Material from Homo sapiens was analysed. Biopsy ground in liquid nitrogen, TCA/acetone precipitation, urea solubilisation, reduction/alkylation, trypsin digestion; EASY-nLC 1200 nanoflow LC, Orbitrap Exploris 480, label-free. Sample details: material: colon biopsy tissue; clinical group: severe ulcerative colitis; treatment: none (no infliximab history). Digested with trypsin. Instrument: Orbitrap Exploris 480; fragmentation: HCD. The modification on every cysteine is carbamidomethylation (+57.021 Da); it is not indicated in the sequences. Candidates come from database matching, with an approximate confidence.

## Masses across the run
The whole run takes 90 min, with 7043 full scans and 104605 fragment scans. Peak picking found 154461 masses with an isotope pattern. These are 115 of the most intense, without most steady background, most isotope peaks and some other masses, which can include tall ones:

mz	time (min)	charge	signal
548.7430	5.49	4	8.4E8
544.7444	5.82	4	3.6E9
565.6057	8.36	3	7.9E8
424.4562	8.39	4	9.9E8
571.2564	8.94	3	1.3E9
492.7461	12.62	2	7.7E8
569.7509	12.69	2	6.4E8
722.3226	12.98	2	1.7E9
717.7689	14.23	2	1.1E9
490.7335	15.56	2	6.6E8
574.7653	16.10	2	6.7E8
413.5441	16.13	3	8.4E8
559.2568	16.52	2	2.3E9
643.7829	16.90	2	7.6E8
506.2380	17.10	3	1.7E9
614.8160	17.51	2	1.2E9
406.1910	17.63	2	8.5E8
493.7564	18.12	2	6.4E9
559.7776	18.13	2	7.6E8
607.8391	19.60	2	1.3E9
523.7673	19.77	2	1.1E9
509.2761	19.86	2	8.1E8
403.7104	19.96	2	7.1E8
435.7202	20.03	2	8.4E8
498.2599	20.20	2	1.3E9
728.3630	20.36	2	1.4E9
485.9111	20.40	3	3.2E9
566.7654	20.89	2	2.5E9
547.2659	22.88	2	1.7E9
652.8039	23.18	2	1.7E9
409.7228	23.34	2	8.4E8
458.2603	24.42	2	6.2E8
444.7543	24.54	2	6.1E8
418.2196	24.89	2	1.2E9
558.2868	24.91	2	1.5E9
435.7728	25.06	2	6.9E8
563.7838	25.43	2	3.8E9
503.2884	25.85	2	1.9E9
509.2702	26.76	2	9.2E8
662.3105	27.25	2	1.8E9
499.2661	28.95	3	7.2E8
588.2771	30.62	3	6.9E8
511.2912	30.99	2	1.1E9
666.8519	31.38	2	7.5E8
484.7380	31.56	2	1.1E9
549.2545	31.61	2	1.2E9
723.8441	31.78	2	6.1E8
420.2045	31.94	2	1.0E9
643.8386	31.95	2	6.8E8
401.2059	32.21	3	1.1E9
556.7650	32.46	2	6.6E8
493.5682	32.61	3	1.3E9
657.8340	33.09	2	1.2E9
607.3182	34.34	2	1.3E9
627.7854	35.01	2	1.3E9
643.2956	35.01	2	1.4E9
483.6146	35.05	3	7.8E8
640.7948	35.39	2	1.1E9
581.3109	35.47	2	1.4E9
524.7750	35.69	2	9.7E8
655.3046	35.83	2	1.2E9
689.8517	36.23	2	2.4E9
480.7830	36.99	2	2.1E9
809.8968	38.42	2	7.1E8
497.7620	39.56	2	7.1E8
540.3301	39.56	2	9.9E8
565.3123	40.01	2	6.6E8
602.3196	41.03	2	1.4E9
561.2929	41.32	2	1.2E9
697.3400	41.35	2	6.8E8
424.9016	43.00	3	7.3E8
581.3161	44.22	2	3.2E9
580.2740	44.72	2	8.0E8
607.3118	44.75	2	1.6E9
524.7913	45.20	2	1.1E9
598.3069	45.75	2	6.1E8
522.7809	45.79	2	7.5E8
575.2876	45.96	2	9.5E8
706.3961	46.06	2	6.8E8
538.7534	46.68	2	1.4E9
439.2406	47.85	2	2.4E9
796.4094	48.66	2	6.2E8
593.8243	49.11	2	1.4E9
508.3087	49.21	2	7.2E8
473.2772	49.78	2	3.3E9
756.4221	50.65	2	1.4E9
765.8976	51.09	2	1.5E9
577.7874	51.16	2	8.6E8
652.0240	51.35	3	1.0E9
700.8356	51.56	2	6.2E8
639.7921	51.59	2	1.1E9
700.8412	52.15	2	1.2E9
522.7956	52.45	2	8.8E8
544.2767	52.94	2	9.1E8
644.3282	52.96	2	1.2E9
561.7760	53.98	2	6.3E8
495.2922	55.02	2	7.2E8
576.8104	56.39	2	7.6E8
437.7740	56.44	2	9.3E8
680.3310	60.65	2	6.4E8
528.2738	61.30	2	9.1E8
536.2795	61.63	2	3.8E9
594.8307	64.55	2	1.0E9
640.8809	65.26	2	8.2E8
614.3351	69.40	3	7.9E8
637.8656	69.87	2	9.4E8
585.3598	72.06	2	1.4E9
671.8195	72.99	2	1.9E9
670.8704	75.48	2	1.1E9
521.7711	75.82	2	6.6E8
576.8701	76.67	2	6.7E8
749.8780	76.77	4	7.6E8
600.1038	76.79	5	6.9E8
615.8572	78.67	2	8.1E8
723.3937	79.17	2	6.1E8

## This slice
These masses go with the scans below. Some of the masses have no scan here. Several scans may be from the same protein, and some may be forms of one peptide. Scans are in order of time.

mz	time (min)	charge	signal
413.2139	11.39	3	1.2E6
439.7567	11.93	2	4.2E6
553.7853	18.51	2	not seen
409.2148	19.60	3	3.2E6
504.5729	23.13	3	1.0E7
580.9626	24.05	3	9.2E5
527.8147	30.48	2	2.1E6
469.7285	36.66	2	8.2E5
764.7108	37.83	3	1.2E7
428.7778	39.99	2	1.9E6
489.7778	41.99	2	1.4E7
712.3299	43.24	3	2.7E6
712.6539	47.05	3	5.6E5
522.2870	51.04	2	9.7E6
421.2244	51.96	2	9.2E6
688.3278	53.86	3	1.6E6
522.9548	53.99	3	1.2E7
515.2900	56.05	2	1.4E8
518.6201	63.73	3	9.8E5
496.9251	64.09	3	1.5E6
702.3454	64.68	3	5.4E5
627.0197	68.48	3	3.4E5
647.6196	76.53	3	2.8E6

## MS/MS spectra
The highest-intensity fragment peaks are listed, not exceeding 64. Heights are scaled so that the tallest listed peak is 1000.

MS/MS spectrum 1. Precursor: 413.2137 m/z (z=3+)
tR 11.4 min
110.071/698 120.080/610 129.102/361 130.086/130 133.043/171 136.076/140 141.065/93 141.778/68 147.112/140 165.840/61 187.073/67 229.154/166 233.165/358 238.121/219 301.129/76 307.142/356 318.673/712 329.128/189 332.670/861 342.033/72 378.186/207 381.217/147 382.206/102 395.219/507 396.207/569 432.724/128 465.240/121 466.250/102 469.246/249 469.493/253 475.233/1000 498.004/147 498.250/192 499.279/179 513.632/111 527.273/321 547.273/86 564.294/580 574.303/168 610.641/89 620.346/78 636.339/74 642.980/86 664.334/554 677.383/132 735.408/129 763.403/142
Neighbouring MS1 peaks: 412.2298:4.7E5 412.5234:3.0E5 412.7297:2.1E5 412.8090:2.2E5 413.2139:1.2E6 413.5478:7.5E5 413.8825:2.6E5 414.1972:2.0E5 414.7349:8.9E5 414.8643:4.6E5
Ion assignments: 147.112 [y1] | 307.142 [y2] | 378.186 [y3] | 475.233 [y4] | 238.121 [y4^2] | 574.303 [y5] | 527.273 [b4] | 664.334 [b5] | 332.670 [b5^2] | 763.403 [b6] | 382.206 [b6^2] | 466.250 [b8^2] | 129.102 [y1-H2O] | 130.086 [y1-NH3] | 499.279 [a4] | 636.339 [a5] | 735.408 [a6] | 329.128 [int PAC] | 110.071 [immonium H] | 133.043 [immonium C(cam)]
Assignment: RPCLHVPACK
Est. probability: 99%
Other candidates: none in contention
Protein: Properdin (CFP, P27918)

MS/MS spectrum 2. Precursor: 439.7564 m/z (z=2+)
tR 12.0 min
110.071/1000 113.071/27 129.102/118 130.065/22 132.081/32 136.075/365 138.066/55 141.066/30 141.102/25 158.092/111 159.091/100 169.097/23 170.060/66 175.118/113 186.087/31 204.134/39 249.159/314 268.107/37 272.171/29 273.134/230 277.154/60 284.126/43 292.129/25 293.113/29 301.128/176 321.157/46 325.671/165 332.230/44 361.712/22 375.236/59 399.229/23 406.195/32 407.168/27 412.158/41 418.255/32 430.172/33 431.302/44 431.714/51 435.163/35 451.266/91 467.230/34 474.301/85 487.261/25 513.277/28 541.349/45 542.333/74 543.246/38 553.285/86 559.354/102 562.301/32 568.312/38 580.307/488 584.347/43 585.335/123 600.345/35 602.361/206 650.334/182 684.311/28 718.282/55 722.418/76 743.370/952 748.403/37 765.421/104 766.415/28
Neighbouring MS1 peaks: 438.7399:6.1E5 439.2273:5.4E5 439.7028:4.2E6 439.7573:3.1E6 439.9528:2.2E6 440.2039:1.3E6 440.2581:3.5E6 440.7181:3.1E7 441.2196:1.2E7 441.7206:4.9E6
Ion assignments: 204.134 [y2] | 375.236 [y3] | 474.301 [y4] | 602.361 [y5] | 765.421 [y6] | 277.154 [b2] | 129.102 [y1-H2O] | 585.335 [y5-NH3] | 748.403 [y6-NH3] | 249.159 [a2] | 562.301 [int YQVK[Carbamyl]] | 136.075 [immonium Y]
Assignment: LYQVK[Carbamyl]GK
Est. probability: 75%
Other candidates: none of these (25%)
Protein: Macrophage-capping protein (CAPG, P40121), if the peptide is right

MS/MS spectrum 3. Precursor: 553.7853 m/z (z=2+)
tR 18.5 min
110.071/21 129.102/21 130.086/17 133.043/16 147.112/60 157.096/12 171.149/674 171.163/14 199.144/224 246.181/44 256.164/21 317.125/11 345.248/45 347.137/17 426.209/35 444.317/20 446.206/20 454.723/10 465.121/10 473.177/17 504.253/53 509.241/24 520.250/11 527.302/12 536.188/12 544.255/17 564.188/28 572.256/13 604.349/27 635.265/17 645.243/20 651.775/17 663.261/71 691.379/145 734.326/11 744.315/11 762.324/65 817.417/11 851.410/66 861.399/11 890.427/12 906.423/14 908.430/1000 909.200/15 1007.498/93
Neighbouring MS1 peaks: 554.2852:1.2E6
Ion assignments: 147.112 [y1] | 246.181 [y2] | 345.248 [y3] | 444.317 [y4] | 604.349 [y5] | 691.379 [y6] | 851.410 [y7] | 426.209 [y7^2] | 908.430 [y8] | 454.723 [y8^2] | 1007.498 [y9] | 504.253 [y9^2] | 199.144 [b2] | 256.164 [b3] | 663.261 [b6] | 762.324 [b7] | 861.399 [b8] | 129.102 [y1-H2O] | 130.086 [y1-NH3] | 890.427 [y8-H2O] | 446.206 [y8-NH3^2] | 645.243 [b6-H2O] | 744.315 [b7-H2O] | 171.149 [a2] | 635.265 [a6] | 734.326 [a7] | 157.096 [int VG] | 317.125 [int VGC] | 347.137 [int SCV] | 465.121 [int GCSC] | 133.043 [immonium C(cam)]
Assignment: VVGCSCVVVK
Est. probability: 99%
Other candidates: none in contention
Protein: Small ribosomal subunit protein eS12 (RPS12, P25398)

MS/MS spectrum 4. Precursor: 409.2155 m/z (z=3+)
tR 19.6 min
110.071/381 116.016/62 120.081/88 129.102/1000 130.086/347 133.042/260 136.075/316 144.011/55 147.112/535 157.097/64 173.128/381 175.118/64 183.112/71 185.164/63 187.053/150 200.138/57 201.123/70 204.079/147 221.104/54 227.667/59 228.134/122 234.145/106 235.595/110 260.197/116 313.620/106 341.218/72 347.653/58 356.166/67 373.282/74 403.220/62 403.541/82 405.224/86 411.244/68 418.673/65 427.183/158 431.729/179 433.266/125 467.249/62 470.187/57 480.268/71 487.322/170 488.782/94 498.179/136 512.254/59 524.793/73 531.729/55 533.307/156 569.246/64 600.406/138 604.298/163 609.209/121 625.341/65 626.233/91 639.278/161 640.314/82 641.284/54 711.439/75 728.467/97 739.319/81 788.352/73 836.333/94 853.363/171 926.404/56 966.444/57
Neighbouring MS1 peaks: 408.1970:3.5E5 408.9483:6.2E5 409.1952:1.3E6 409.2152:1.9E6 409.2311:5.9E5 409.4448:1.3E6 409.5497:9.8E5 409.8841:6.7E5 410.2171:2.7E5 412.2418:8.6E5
Ion assignments: 147.112 [y1] | 260.197 [y2] | 373.282 [y3] | 487.322 [y4] | 600.406 [y5] | 728.467 [y6] | 433.266 [y7^2] | 533.307 [y9^2] | 498.179 [b4] | 626.233 [b5] | 313.620 [b5^2] | 739.319 [b6] | 853.363 [b7] | 427.183 [b7^2] | 966.444 [b8] | 129.102 [y1-H2O] | 130.086 [y1-NH3] | 711.439 [y6-NH3] | 488.782 [y8-H2O^2] | 524.793 [y9-NH3^2] | 609.209 [b5-NH3] | 836.333 [b7-NH3] | 418.673 [b7-NH3^2] | 133.042 [a1] | 204.079 [a2] | 403.541 [prec-NH3^3] | 200.138 [int IN-CO] | 228.134 [int IN] | 341.218 [int INL] | 110.071 [immonium H]
Assignment: CAEHQINLIK
Est. probability: 99%
Other candidates: none in contention
Protein: Small ribosomal subunit protein eS12 (RPS12, P25398)

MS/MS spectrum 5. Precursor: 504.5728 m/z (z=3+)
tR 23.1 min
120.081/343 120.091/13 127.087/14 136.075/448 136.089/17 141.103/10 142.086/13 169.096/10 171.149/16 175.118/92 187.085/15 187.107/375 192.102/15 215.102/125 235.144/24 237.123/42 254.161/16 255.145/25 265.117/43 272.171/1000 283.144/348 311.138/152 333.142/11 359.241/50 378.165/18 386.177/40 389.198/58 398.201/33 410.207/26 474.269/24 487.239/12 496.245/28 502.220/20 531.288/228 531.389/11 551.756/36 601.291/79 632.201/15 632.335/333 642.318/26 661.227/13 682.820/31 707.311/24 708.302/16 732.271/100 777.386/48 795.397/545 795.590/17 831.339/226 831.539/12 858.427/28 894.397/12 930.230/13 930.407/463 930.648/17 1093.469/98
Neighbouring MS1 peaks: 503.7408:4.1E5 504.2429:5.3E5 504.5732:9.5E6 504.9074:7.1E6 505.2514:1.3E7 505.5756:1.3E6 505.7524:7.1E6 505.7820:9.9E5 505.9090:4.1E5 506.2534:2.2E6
Ion assignments: 175.118 [y1] | 272.171 [y2] | 502.220 [y8^2] | 551.756 [y9^2] | 601.291 [y10^2] | 682.820 [y11^2] | 311.138 [b2] | 410.207 [b3] | 254.161 [y2-H2O] | 255.145 [y2-NH3] | 283.144 [a2] | 386.177 [int DNR] | 120.081 [immonium F] | 136.075 [immonium Y]
Assignment: FYVVACDNRDPR
Est. probability: 99%
Other candidates: none in contention
Protein: Eosinophil cationic protein (RNASE3, P12724)
Probably co-isolated: DVYTGDALR [z=2] - 215.102 [b2] | 359.241 [y3] | 378.165 [b3] | 474.269 [y4] | 531.288 [y5] | 632.335 [y6] | 795.397 [y7]

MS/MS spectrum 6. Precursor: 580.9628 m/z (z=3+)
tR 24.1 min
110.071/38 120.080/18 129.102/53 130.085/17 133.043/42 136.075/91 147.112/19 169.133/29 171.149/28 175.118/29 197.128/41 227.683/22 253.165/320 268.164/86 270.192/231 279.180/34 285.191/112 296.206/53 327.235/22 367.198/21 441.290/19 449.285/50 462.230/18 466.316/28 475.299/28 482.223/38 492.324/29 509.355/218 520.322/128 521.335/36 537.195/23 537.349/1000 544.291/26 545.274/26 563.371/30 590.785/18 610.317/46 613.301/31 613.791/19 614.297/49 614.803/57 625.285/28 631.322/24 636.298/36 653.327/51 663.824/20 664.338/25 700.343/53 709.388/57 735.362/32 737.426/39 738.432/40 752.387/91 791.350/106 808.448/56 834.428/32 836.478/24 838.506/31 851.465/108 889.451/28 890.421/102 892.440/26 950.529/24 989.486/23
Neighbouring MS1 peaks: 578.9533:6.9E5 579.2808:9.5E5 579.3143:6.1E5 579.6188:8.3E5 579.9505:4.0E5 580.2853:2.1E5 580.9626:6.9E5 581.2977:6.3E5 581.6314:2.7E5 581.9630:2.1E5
Ion assignments: 147.112 [y1] | 367.198 [y3] | 482.223 [y4] | 653.327 [y5] | 752.387 [y6] | 851.465 [y7] | 950.529 [y8] | 327.235 [b3] | 544.291 [b5] | 631.322 [b6] | 791.350 [b7] | 890.421 [b8] | 989.486 [b9] | 129.102 [y1-H2O] | 130.085 [y1-NH3] | 636.298 [y5-NH3] | 735.362 [y6-NH3] | 834.428 [y7-NH3] | 590.785 [y10-NH3^2] | 613.301 [b6-H2O] | 614.297 [b6-NH3] | 133.043 [immonium C(cam)] | 136.075 [immonium Y]
Assignment: KVVGCSCVVVK[Carbamyl]DYGK
Est. probability: 90%
Other candidates: none in contention
Protein: Small ribosomal subunit protein eS12 (RPS12, P25398)

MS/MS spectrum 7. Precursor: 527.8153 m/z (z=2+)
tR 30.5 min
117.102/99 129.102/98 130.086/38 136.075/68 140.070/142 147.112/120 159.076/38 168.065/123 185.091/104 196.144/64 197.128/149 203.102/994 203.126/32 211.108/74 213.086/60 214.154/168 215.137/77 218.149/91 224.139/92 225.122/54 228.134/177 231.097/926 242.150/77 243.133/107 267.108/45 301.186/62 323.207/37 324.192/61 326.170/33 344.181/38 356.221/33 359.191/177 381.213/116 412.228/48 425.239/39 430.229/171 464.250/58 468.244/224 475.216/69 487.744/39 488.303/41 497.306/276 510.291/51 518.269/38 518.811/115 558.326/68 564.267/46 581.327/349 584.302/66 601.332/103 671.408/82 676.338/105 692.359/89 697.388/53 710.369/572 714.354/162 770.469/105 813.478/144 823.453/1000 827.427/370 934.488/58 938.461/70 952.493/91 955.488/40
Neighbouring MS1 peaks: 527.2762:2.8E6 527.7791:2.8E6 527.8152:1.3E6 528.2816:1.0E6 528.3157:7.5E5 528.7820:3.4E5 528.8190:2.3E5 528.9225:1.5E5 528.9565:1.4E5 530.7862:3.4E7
Ion assignments: nothing assigned
Assignment: unidentified

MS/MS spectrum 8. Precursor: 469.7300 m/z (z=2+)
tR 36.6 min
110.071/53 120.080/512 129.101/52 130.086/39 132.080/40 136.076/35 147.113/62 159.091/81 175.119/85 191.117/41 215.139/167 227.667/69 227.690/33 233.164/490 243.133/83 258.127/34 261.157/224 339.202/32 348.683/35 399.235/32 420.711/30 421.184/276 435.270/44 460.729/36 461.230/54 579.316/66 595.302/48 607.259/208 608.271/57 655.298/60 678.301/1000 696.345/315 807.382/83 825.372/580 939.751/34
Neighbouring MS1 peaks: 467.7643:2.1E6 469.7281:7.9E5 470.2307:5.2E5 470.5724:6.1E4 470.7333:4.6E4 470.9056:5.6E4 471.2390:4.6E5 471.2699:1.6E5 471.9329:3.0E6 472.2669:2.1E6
Ion assignments: 147.113 [y1] | 421.184 [y4] | 607.259 [y5] | 825.372 [y7] | 261.157 [b2] | 678.301 [b5] | 129.101 [y1-H2O] | 130.086 [y1-NH3] | 233.164 [a2] | 460.729 [prec-H2O^2] | 120.080 [immonium F] | 159.091 [immonium W]
Assignment: IFAWCGGK
Est. probability: 99%
Other candidates: none in contention
Protein: Macrophage-capping protein (CAPG, P40121)

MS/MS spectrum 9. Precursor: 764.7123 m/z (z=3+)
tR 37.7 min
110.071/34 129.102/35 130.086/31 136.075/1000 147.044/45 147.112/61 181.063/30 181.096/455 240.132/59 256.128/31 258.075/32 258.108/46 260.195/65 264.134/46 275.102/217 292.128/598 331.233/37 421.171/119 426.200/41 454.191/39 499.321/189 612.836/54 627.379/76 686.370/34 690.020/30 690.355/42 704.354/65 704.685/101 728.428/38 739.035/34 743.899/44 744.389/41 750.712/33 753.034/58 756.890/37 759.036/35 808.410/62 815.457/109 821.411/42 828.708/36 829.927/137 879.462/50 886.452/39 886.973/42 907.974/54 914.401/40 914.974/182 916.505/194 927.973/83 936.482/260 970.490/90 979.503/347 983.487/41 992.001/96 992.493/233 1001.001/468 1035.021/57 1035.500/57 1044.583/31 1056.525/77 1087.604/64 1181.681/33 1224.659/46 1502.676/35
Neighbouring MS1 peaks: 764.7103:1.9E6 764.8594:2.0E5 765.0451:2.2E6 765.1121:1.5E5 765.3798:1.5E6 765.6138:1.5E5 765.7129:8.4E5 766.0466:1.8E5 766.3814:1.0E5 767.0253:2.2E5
Ion assignments: 147.112 [y1] | 260.195 [y2] | 331.233 [y3] | 499.321 [y5] | 627.379 [y7] | 728.428 [y8] | 815.457 [y9] | 916.505 [y10] | 1087.604 [y11] | 1224.659 [y12] | 612.836 [y12^2] | 686.370 [y13^2] | 829.927 [y16^2] | 879.462 [y17^2] | 907.974 [y18^2] | 936.482 [y19^2] | 1001.001 [y20^2] | 292.128 [b2] | 421.171 [b3] | 129.102 [y1-H2O] | 130.086 [y1-NH3] | 756.890 [y15-NH3^2] | 821.411 [y16-NH3^2] | 927.973 [y19-NH3^2] | 992.001 [y20-H2O^2] | 992.493 [y20-NH3^2] | 1056.525 [y21-NH3^2] | 275.102 [b2-NH3] | 264.134 [a2] | 759.036 [prec-NH3^3] | 240.132 [int APA] | 258.108 [int QE] | 110.071 [immonium H] | 136.075 [immonium Y]
Assignment: YQEGGVESAFHK[Carbamyl]TSTGAPAAIK
Est. probability: 90%
Other candidates: none in contention
Protein: Macrophage-capping protein (CAPG, P40121)

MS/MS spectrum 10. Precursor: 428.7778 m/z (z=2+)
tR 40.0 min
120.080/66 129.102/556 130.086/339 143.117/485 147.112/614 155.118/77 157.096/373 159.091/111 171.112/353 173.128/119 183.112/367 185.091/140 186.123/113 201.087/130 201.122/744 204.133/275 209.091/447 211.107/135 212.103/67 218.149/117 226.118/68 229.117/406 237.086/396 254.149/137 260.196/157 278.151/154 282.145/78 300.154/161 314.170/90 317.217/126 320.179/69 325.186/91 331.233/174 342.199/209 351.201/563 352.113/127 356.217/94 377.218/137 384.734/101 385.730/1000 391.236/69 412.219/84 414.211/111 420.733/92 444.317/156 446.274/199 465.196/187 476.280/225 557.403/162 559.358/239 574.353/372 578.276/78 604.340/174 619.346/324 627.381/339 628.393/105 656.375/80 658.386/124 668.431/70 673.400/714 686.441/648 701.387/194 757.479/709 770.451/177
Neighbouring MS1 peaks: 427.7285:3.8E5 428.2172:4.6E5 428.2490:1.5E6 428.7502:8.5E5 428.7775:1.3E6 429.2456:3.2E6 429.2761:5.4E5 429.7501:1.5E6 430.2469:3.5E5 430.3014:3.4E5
Ion assignments: 147.112 [y1] | 218.149 [y2] | 331.233 [y3] | 444.317 [y4] | 557.403 [y5] | 686.441 [y6] | 757.479 [y7] | 171.112 [b2] | 300.154 [b3] | 129.102 [y1-H2O] | 130.086 [y1-NH3] | 201.122 [y2-NH3] | 668.431 [y6-H2O] | 282.145 [b3-H2O] | 143.117 [a2] | 314.170 [int AEL] | 356.217 [int ELL]
Assignment: VAELLLAK
Est. probability: 99%
Other candidates: none in contention
Protein: Queuosine 5'-phosphate N-glycosylase/hydrolase (QNG1, Q5T6V5)

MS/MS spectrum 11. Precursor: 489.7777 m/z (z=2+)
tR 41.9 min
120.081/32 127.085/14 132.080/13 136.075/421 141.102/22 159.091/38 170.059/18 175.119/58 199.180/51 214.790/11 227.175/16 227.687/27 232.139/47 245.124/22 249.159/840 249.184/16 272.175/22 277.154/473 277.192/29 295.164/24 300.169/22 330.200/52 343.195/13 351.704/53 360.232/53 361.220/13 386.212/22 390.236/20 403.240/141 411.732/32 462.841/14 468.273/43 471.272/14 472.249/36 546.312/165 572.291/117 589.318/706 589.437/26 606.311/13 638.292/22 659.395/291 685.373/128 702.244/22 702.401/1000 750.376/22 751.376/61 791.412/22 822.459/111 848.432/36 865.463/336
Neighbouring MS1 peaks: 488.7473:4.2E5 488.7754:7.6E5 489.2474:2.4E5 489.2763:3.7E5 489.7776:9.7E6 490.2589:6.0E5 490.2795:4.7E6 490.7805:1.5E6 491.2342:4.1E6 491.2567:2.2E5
Ion assignments: 175.119 [y1] | 232.139 [y2] | 403.240 [y3] | 589.318 [y4] | 295.164 [y4^2] | 702.401 [y5] | 351.704 [y5^2] | 865.463 [y6] | 277.154 [b2] | 390.236 [b3] | 386.212 [y3-NH3] | 572.291 [y4-NH3] | 685.373 [y5-NH3] | 343.195 [y5-NH3^2] | 848.432 [y6-NH3] | 249.159 [a2] | 272.175 [int IW-CO] | 300.169 [int IW] | 471.272 [int IWK[Carbamyl]] | 136.075 [immonium Y] | 159.091 [immonium W]
Assignment: IYIWK[Carbamyl]GR
Est. probability: 90%
Other candidates: none in contention
Protein: Macrophage-capping protein (CAPG, P40121)

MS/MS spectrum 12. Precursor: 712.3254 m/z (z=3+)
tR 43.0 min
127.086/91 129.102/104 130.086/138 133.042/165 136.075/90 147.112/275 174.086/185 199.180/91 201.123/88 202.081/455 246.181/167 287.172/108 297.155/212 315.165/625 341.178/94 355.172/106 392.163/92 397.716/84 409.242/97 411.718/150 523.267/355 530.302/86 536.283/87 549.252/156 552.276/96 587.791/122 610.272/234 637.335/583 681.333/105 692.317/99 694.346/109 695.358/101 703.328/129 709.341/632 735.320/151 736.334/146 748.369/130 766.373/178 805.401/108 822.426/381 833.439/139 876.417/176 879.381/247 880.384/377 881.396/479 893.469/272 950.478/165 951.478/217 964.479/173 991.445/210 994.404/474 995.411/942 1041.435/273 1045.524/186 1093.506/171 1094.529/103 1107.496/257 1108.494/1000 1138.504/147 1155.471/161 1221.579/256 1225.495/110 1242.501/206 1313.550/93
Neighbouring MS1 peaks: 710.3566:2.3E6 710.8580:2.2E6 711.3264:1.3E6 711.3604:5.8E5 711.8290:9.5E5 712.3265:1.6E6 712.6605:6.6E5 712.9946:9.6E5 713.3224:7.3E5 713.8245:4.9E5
Ion assignments: 147.112 [y1] | 246.181 [y2] | 409.242 [y3] | 637.335 [y5] | 766.373 [y6] | 881.396 [y7] | 1041.435 [y8] | 1155.471 [y9] | 1242.501 [y10] | 1313.550 [y11] | 610.272 [b5] | 709.341 [b6] | 355.172 [b6^2] | 822.426 [b7] | 411.718 [b7^2] | 893.469 [b8] | 1094.529 [b10] | 129.102 [y1-H2O] | 130.086 [y1-NH3] | 748.369 [y6-H2O] | 1225.495 [y10-NH3] | 692.317 [b6-NH3] | 805.401 [b7-NH3] | 392.163 [int PMY] | 133.042 [immonium C(cam)] | 136.075 [immonium Y]
Assignment: QAHLCVLASNCDEPMYVK
Est. probability: 99%
Other candidates: none in contention
Protein: Small ribosomal subunit protein eS12 (RPS12, P25398)

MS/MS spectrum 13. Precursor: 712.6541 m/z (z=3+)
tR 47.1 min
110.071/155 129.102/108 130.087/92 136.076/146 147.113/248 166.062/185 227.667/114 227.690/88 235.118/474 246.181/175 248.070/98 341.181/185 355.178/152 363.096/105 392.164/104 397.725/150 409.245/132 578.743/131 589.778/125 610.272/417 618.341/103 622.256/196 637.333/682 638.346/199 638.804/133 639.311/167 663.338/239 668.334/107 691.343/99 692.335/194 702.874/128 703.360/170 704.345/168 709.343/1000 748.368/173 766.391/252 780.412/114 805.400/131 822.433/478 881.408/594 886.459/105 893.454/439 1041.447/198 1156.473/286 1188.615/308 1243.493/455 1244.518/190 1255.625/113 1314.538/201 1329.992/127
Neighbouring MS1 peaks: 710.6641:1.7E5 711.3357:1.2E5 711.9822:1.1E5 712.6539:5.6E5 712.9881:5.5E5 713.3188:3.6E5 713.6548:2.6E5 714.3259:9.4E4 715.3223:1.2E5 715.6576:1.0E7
Compared with scan 12, the neutral mass is about 0.99 Da heavier. Recurring here: scan 12's b8, y1, y2, y3, y5, y6, y7 and y8. Shifted by that mass: scan 12's y9 to 1156.473, y10 to 1243.493, y11 to 1314.538.
Ion assignments: 147.113 [y1] | 246.181 [y2] | 409.245 [y3] | 637.333 [y5] | 766.391 [y6] | 881.408 [y7] | 1041.447 [y8] | 1156.473 [y9] | 578.743 [y9^2] | 1243.493 [y10] | 622.256 [y10^2] | 1314.538 [y11] | 610.272 [b5] | 709.343 [b6] | 355.178 [b6^2] | 822.433 [b7] | 893.454 [b8] | 129.102 [y1-H2O] | 130.087 [y1-NH3] | 748.368 [y6-H2O] | 691.343 [b6-H2O] | 805.400 [b7-NH3] | 363.096 [int SN[Deamidated]C] | 392.164 [int PMY] | 110.071 [immonium H] | 136.076 [immonium Y]
Assignment: QAHLCVLASN[Deamidated]CDEPMYVK
Est. probability: 99%
Other candidates: none in contention
Protein: Small ribosomal subunit protein eS12 (RPS12, P25398)

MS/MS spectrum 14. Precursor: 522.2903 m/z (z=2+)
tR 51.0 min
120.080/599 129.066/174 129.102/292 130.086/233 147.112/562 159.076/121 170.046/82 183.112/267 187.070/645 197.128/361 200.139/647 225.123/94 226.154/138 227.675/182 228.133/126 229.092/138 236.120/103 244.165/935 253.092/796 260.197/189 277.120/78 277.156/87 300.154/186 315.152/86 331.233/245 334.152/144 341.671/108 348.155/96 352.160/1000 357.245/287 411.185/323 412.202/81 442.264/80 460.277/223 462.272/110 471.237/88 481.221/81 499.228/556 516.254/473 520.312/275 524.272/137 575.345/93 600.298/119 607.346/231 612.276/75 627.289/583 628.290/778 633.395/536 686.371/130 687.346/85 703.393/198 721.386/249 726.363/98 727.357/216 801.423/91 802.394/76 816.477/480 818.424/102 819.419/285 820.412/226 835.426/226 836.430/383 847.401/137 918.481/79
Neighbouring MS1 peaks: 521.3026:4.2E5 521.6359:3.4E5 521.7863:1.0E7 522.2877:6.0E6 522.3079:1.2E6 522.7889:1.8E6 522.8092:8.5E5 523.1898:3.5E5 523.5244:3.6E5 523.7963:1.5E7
Ion assignments: 147.112 [y1] | 244.165 [y2] | 357.245 [y3] | 520.312 [y4] | 633.395 [y5] | 225.123 [b2] | 411.185 [b4] | 524.272 [b5] | 129.102 [y1-H2O] | 130.086 [y1-NH3] | 226.154 [y2-H2O] | 197.128 [a2] | 300.154 [int IGE]
Assignment: [Glu->pyro-Glu]-EIGELYLPK
Est. probability: 70%
Other candidates: none of these (30%)
Protein: Alpha-1-antichymotrypsin (SERPINA3, P01011), if the peptide is right

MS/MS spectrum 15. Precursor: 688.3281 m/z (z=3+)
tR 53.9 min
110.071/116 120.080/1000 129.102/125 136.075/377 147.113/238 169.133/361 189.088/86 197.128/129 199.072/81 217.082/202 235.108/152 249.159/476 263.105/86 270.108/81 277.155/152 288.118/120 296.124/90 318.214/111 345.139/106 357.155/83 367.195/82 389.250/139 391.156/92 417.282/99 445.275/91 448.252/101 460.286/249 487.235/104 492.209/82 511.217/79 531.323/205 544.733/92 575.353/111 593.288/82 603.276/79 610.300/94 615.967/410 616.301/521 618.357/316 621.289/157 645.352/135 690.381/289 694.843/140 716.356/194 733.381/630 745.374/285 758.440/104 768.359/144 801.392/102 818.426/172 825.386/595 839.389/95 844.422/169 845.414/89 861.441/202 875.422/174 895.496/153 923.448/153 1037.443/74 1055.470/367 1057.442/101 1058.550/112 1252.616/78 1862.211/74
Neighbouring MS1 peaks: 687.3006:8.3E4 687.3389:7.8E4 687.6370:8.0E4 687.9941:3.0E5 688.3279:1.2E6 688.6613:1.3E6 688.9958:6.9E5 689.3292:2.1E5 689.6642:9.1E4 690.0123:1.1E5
Ion assignments: 147.113 [y1] | 318.214 [y2] | 389.250 [y3] | 460.286 [y4] | 531.323 [y5] | 618.357 [y6] | 733.381 [y7] | 367.195 [y7^2] | 861.441 [y8] | 277.155 [b2] | 621.289 [b6] | 768.359 [b7] | 839.389 [b8] | 1055.470 [b10] | 129.102 [y1-H2O] | 716.356 [y7-NH3] | 844.422 [y8-NH3] | 603.276 [b6-H2O] | 1037.443 [b10-H2O] | 249.159 [a2] | 189.088 [int SE-CO] | 199.072 [int SE-H2O] | 217.082 [int SE] | 235.108 [int DF-CO] | 263.105 [int DF] | 270.108 [int SEA-H2O] | 288.118 [int SEA] | 345.139 [int GSEA] | 492.209 [int TDFQ] | 120.080 [immonium F] | 136.075 [immonium Y]
Assignment: LYGSEAFATDFQDSAAAK[Carbamyl]K
Est. probability: 90%
Other candidates: none in contention
Protein: Alpha-1-antichymotrypsin (SERPINA3, P01011)

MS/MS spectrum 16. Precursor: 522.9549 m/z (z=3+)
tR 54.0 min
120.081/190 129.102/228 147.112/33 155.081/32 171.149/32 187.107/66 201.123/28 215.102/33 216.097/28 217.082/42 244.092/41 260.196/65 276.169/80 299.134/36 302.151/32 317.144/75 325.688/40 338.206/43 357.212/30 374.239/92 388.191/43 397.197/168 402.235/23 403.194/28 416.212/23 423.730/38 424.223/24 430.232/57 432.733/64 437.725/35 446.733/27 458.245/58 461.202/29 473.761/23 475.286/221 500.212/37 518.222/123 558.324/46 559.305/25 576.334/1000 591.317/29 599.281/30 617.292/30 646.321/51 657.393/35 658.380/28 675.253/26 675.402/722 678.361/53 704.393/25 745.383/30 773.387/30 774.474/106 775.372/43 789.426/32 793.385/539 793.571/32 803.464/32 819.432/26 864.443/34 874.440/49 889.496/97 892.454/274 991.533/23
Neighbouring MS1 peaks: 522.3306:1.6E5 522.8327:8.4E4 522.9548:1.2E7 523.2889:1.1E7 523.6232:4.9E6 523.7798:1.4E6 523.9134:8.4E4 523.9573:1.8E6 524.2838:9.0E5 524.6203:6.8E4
Ion assignments: 147.112 [y1] | 260.196 [y2] | 374.239 [y3] | 475.286 [y4] | 576.334 [y5] | 675.402 [y6] | 338.206 [y6^2] | 774.474 [y7] | 889.496 [y8] | 276.169 [b2] | 678.361 [b6] | 793.385 [b7] | 397.197 [b7^2] | 892.454 [b8] | 446.733 [b8^2] | 129.102 [y1-H2O] | 357.212 [y3-NH3] | 558.324 [y5-H2O] | 657.393 [y6-H2O] | 658.380 [y6-NH3] | 559.305 [b5-H2O] | 775.372 [b7-H2O] | 388.191 [b7-H2O^2] | 874.440 [b8-H2O] | 437.725 [b8-H2O^2] | 155.081 [int GP] | 187.107 [int DV-CO] | 201.123 [int VT] | 215.102 [int DV] | 216.097 [int TN] | 217.082 [int TD] | 299.134 [int TTN-H2O] | 302.151 [int GPF] | 317.144 [int TTN] | 403.194 [int GPFT] | 416.212 [int VTTN] | 461.202 [int PFTD] | 120.081 [immonium F]
Assignment: FKGPFTDVVTTNLK
Est. probability: 99%
Other candidates: none in contention
Protein: Vesicle-associated membrane protein-associated protein A (VAPA, Q9P0L0)

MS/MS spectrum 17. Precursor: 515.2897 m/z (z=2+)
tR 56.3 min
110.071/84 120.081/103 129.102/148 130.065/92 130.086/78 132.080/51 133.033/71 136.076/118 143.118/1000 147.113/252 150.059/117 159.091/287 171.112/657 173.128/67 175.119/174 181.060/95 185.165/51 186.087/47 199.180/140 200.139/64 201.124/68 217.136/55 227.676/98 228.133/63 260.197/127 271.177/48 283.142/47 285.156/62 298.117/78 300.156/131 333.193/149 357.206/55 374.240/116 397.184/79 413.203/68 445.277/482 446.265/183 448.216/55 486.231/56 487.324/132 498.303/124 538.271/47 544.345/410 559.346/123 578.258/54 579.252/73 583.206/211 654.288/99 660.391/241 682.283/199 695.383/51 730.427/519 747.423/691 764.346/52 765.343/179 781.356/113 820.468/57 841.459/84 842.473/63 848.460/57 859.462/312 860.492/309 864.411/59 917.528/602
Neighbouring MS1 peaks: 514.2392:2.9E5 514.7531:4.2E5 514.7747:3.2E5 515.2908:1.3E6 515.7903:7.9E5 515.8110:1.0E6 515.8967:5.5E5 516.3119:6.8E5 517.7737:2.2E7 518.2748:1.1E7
Ion assignments: 147.113 [y1] | 260.197 [y2] | 374.240 [y3] | 445.277 [y4] | 544.345 [y5] | 730.427 [y6] | 859.462 [y7] | 171.112 [b2] | 300.156 [b3] | 486.231 [b4] | 129.102 [y1-H2O] | 130.086 [y1-NH3] | 841.459 [y7-H2O] | 143.118 [a2] | 186.087 [int AN] | 200.139 [int NI-CO] | 228.133 [int NI] | 285.156 [int VAN] | 159.091 [immonium W]
Assignment: GLEWVANIK
Est. probability: 99%
Other candidates: none in contention
Protein: Immunoglobulin heavy variable 3-7 (IGHV3-7, P01780)
Probably co-isolated: LGLSTLGELK [z=2] - 559.346 [y5] | 660.391 [y6] | 747.423 [y7] | 917.528 [y9]

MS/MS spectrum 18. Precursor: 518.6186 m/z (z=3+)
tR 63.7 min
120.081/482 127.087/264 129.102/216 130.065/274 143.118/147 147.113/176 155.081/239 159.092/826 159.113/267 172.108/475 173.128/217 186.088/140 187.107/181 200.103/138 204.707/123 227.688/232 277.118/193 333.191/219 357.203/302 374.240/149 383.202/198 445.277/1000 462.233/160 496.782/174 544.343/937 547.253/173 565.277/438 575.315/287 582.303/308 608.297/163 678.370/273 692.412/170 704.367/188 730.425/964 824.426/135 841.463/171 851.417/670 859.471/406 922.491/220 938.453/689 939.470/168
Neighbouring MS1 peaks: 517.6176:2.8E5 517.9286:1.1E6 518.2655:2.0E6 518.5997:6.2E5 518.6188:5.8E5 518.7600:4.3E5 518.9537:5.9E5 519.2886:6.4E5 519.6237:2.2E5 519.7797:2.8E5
Against scan 17, this peptide measures about 524.27 Da heavier. Shared peaks include scan 17's y1, y3, y4, y5, y6 and y7. Shifted by that mass: scan 17's b3 to 824.426 (b8 here).
Ion assignments: 147.113 [y1] | 374.240 [y3] | 445.277 [y4] | 544.343 [y5] | 730.425 [y6] | 859.471 [y7] | 200.103 [b2] | 582.303 [b6] | 824.426 [b8] | 704.367 [b13^2] | 129.102 [y1-H2O] | 357.203 [y6-NH3^2] | 841.463 [y7-H2O] | 565.277 [b6-NH3] | 172.108 [a2] | 127.087 [int PG-CO] | 155.081 [int PG] | 186.088 [int AN] | 383.202 [int PGK[Carbamyl]G] | 159.092 [immonium W]
Assignment: QAPGK[Carbamyl]GLEWVANIK
Est. probability: 80%
Other candidates: none of these (20%)
Protein: Immunoglobulin heavy variable 3-7 (IGHV3-7, P01780), if the peptide is right

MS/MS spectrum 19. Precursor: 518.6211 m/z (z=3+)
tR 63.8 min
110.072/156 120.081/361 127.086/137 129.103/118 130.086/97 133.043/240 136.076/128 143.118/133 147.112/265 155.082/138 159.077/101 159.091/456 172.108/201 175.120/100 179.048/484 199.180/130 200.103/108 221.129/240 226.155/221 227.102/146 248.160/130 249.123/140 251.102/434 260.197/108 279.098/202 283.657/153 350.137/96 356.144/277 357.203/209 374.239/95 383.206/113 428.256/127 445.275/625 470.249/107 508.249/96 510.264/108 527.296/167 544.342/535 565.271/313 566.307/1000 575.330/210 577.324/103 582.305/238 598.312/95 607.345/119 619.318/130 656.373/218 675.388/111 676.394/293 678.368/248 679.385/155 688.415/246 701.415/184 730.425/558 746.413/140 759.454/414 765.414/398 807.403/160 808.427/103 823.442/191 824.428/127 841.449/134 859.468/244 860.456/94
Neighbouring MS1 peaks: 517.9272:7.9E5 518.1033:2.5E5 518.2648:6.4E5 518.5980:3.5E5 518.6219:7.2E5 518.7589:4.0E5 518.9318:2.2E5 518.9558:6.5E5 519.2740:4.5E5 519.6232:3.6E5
Relative to scan 17, this peptide measures about 524.28 Da heavier. Recurring here: scan 17's y1, y2, y3, y4, y5, y6 and y7. Moved by the same mass: that scan's b3 to 824.428 (b8 here).
Ion assignments: 147.112 [y1] | 260.197 [y2] | 374.239 [y3] | 445.275 [y4] | 544.342 [y5] | 730.425 [y6] | 859.468 [y7] | 200.103 [b2] | 582.305 [b6] | 824.428 [b8] | 129.103 [y1-H2O] | 130.086 [y1-NH3] | 428.256 [y4-NH3] | 357.203 [y6-NH3^2] | 841.449 [y7-H2O] | 508.249 [b5-NH3] | 565.271 [b6-NH3] | 807.403 [b8-NH3] | 172.108 [a2] | 383.206 [int PGK[Carbamyl]G] | 159.091 [immonium W]
Assignment: QAPGK[Carbamyl]GLEWVANIK
Est. probability: 80%
Other candidates: [Carbamyl]-QAPGKGLEWVANIK (10%)
These differ only in where the modification sits.
Protein: Immunoglobulin heavy variable 3-7 (IGHV3-7, P01780)

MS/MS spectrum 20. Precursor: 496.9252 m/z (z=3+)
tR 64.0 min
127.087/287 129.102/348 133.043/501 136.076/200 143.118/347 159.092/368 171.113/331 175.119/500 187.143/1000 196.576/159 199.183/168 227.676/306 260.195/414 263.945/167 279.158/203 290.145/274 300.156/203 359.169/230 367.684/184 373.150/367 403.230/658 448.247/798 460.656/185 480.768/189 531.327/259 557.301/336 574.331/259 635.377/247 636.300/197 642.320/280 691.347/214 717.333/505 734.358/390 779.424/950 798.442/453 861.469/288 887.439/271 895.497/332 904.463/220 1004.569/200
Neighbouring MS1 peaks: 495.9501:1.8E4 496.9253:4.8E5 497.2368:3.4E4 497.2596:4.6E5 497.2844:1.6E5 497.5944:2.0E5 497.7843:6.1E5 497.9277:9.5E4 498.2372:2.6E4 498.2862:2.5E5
Ion assignments: 175.119 [y1] | 290.145 [y2] | 403.230 [y3] | 574.331 [y4] | 734.358 [y5] | 367.684 [y5^2] | 904.463 [y7] | 171.113 [b2] | 300.156 [b3] | 642.320 [b6] | 557.301 [y4-NH3] | 279.158 [y4-NH3^2] | 717.333 [y5-NH3] | 359.169 [y5-NH3^2] | 887.439 [y7-NH3] | 143.118 [a2] | 373.150 [int GEW] | 133.043 [immonium C(cam)] | 159.092 [immonium W]
Assignment: LGEWVGLCK[Carbamyl]IDR
Est. probability: 90%
Other candidates: none in contention
Protein: Small ribosomal subunit protein eS12 (RPS12, P25398)

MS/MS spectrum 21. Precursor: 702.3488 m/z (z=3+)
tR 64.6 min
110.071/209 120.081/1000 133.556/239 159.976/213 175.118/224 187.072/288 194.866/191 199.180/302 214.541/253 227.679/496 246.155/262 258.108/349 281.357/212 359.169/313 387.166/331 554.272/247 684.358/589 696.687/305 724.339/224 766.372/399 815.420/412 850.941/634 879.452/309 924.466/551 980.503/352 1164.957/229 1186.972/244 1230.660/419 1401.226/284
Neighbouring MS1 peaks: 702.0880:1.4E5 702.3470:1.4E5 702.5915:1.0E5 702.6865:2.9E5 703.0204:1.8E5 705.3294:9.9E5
Ion assignments: 175.118 [y1] | 246.155 [y2] | 766.372 [y6] | 879.452 [y7] | 980.503 [y8] | 1230.660 [y10] | 684.358 [y11^2] | 815.420 [y13^2] | 850.941 [y14^2] | 924.466 [y15^2] | 187.072 [b2] | 258.108 [b3] | 387.166 [b4-H2O] | 554.272 [b10-H2O^2] | 696.687 [prec-NH3^3] | 110.071 [immonium H] | 120.081 [immonium F]
Assignment: EGAFAYVHHLTLYDLEAR
Est. probability: 99%
Other candidates: none in contention
Protein: Guanine nucleotide exchange protein SMCR8 (SMCR8, Q8TEV9)

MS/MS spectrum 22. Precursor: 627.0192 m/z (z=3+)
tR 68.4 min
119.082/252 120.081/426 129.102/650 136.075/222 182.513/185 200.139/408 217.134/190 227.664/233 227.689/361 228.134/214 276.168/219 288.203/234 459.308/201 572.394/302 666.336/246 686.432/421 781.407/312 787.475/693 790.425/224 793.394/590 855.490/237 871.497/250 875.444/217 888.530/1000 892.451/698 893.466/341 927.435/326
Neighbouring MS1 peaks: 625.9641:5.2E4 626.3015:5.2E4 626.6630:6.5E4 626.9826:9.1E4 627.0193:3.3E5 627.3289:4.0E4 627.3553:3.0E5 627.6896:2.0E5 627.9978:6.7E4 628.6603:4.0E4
Relative to scan 16, the neutral mass is about 312.19 Da heavier. Shared peaks include scan 16's b2, b7 and b8. Shifted by that mass: scan 16's y1 to 459.308 (y3 here), y2 to 572.394 (y4 here), y3 to 686.432 (y5 here), y4 to 787.475 (y6 here), y5 to 888.530 (y7 here).
Ion assignments: 288.203 [y2] | 459.308 [y3] | 572.394 [y4] | 686.432 [y5] | 787.475 [y6] | 888.530 [y7] | 276.168 [b2] | 793.394 [b7] | 892.451 [b8] | 871.497 [y7-NH3] | 875.444 [b8-NH3] | 200.139 [int NL-CO] | 228.134 [int NL] | 120.081 [immonium F]
Assignment: FKGPFTDVVTTNLK[Carbamyl]LR
Est. probability: 90%
Other candidates: none in contention
Protein: Vesicle-associated membrane protein-associated protein A (VAPA, Q9P0L0)

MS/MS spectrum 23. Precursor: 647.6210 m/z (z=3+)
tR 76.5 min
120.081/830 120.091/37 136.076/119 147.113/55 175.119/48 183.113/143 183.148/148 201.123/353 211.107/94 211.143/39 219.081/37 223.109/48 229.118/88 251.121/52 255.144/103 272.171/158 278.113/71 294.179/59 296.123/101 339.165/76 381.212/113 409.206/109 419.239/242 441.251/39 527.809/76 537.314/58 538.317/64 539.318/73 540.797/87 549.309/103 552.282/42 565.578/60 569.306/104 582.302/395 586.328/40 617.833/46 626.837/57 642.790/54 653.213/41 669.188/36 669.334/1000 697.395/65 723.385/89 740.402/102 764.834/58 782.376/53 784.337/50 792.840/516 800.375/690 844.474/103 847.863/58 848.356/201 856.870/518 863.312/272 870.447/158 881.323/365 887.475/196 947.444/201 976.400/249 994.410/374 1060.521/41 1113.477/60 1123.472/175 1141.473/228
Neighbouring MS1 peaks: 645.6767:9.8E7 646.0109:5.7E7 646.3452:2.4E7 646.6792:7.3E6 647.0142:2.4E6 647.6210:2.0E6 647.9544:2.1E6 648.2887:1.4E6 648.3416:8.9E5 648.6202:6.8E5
Ion assignments: 175.119 [y1] | 272.171 [y2] | 419.239 [y3] | 582.302 [y4] | 669.334 [y5] | 800.375 [y6] | 947.444 [y7] | 1060.521 [y8] | 642.790 [y10^2] | 792.840 [y13^2] | 856.870 [y14^2] | 229.118 [b2] | 881.323 [b8] | 994.410 [b9] | 1141.473 [b10] | 255.144 [y2-NH3] | 847.863 [y14-H2O^2] | 848.356 [y14-NH3^2] | 211.107 [b2-H2O] | 339.165 [b3-H2O] | 863.312 [b8-H2O] | 976.400 [b9-H2O] | 1123.472 [b10-H2O] | 201.123 [a2] | 1113.477 [a10] | 219.081 [int MS] | 120.081 [immonium F] | 136.076 [immonium Y]
Assignment: EVQGNESDLFMSYFPR + a sodium ion in place of a proton (+21.982 Da) (site open)
Est. probability: 90%
Other candidates: none in contention
Protein: Macrophage-capping protein (CAPG, P40121)

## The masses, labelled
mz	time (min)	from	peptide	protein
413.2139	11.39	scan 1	RPCLHVPACK	CFP
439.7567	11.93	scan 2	LYQVK[Carbamyl]GK (uncertain)	CAPG, if the peptide is right
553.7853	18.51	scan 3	VVGCSCVVVK	RPS12
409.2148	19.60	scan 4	CAEHQINLIK	RPS12
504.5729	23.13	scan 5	FYVVACDNRDPR	RNASE3
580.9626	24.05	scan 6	KVVGCSCVVVK[Carbamyl]DYGK	RPS12
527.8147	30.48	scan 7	unknown	-
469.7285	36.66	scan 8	IFAWCGGK	CAPG
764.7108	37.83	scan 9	YQEGGVESAFHK[Carbamyl]TSTGAPAAIK	CAPG
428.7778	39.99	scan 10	VAELLLAK	QNG1
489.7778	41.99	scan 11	IYIWK[Carbamyl]GR	CAPG
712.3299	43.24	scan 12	QAHLCVLASNCDEPMYVK	RPS12
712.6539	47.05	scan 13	QAHLCVLASN[Deamidated]CDEPMYVK	RPS12
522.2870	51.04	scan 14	[Glu->pyro-Glu]-EIGELYLPK (uncertain)	SERPINA3, if the peptide is right
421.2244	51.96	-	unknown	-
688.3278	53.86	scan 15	LYGSEAFATDFQDSAAAK[Carbamyl]K	SERPINA3
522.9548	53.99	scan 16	FKGPFTDVVTTNLK	VAPA
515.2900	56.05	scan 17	GLEWVANIK	IGHV3-7
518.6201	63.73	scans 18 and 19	QAPGK[Carbamyl]GLEWVANIK (site uncertain)	IGHV3-7
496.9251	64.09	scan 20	LGEWVGLCK[Carbamyl]IDR	RPS12
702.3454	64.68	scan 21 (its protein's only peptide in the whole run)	EGAFAYVHHLTLYDLEAR	SMCR8 (rests on one peptide)
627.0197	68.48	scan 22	FKGPFTDVVTTNLK[Carbamyl]LR	VAPA
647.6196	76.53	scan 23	EVQGNESDLFMSYFPR with a sodium ion in place of a proton (+21.982 Da) (unlocalised)	CAPG

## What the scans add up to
- Scans 3, 4, 6, 12, 13 and 20: 5 peptides of Small ribosomal subunit protein eS12 (RPS12, P25398). These scans cover residues 46-63, 69-78, 85-96 and 102-116 of its 132 residues.
- Scans 8, 9, 11 and 23: 4 peptides of Macrophage-capping protein (CAPG, P40121). These scans cover residues 97-112, 116-137, 174-181 and 293-299 of its 348 residues. Scan 2 may belong here too.
- Scans 16 and 22: 2 peptides of Vesicle-associated membrane protein-associated protein A (VAPA, Q9P0L0). These scans cover residues 25-40 of its 249 residues.
- Scans 17 and 19: 2 peptides of Immunoglobulin heavy variable 3-7 (IGHV3-7, P01780). These scans cover residues 58-71 of its 117 residues. Scan 18 may belong here too.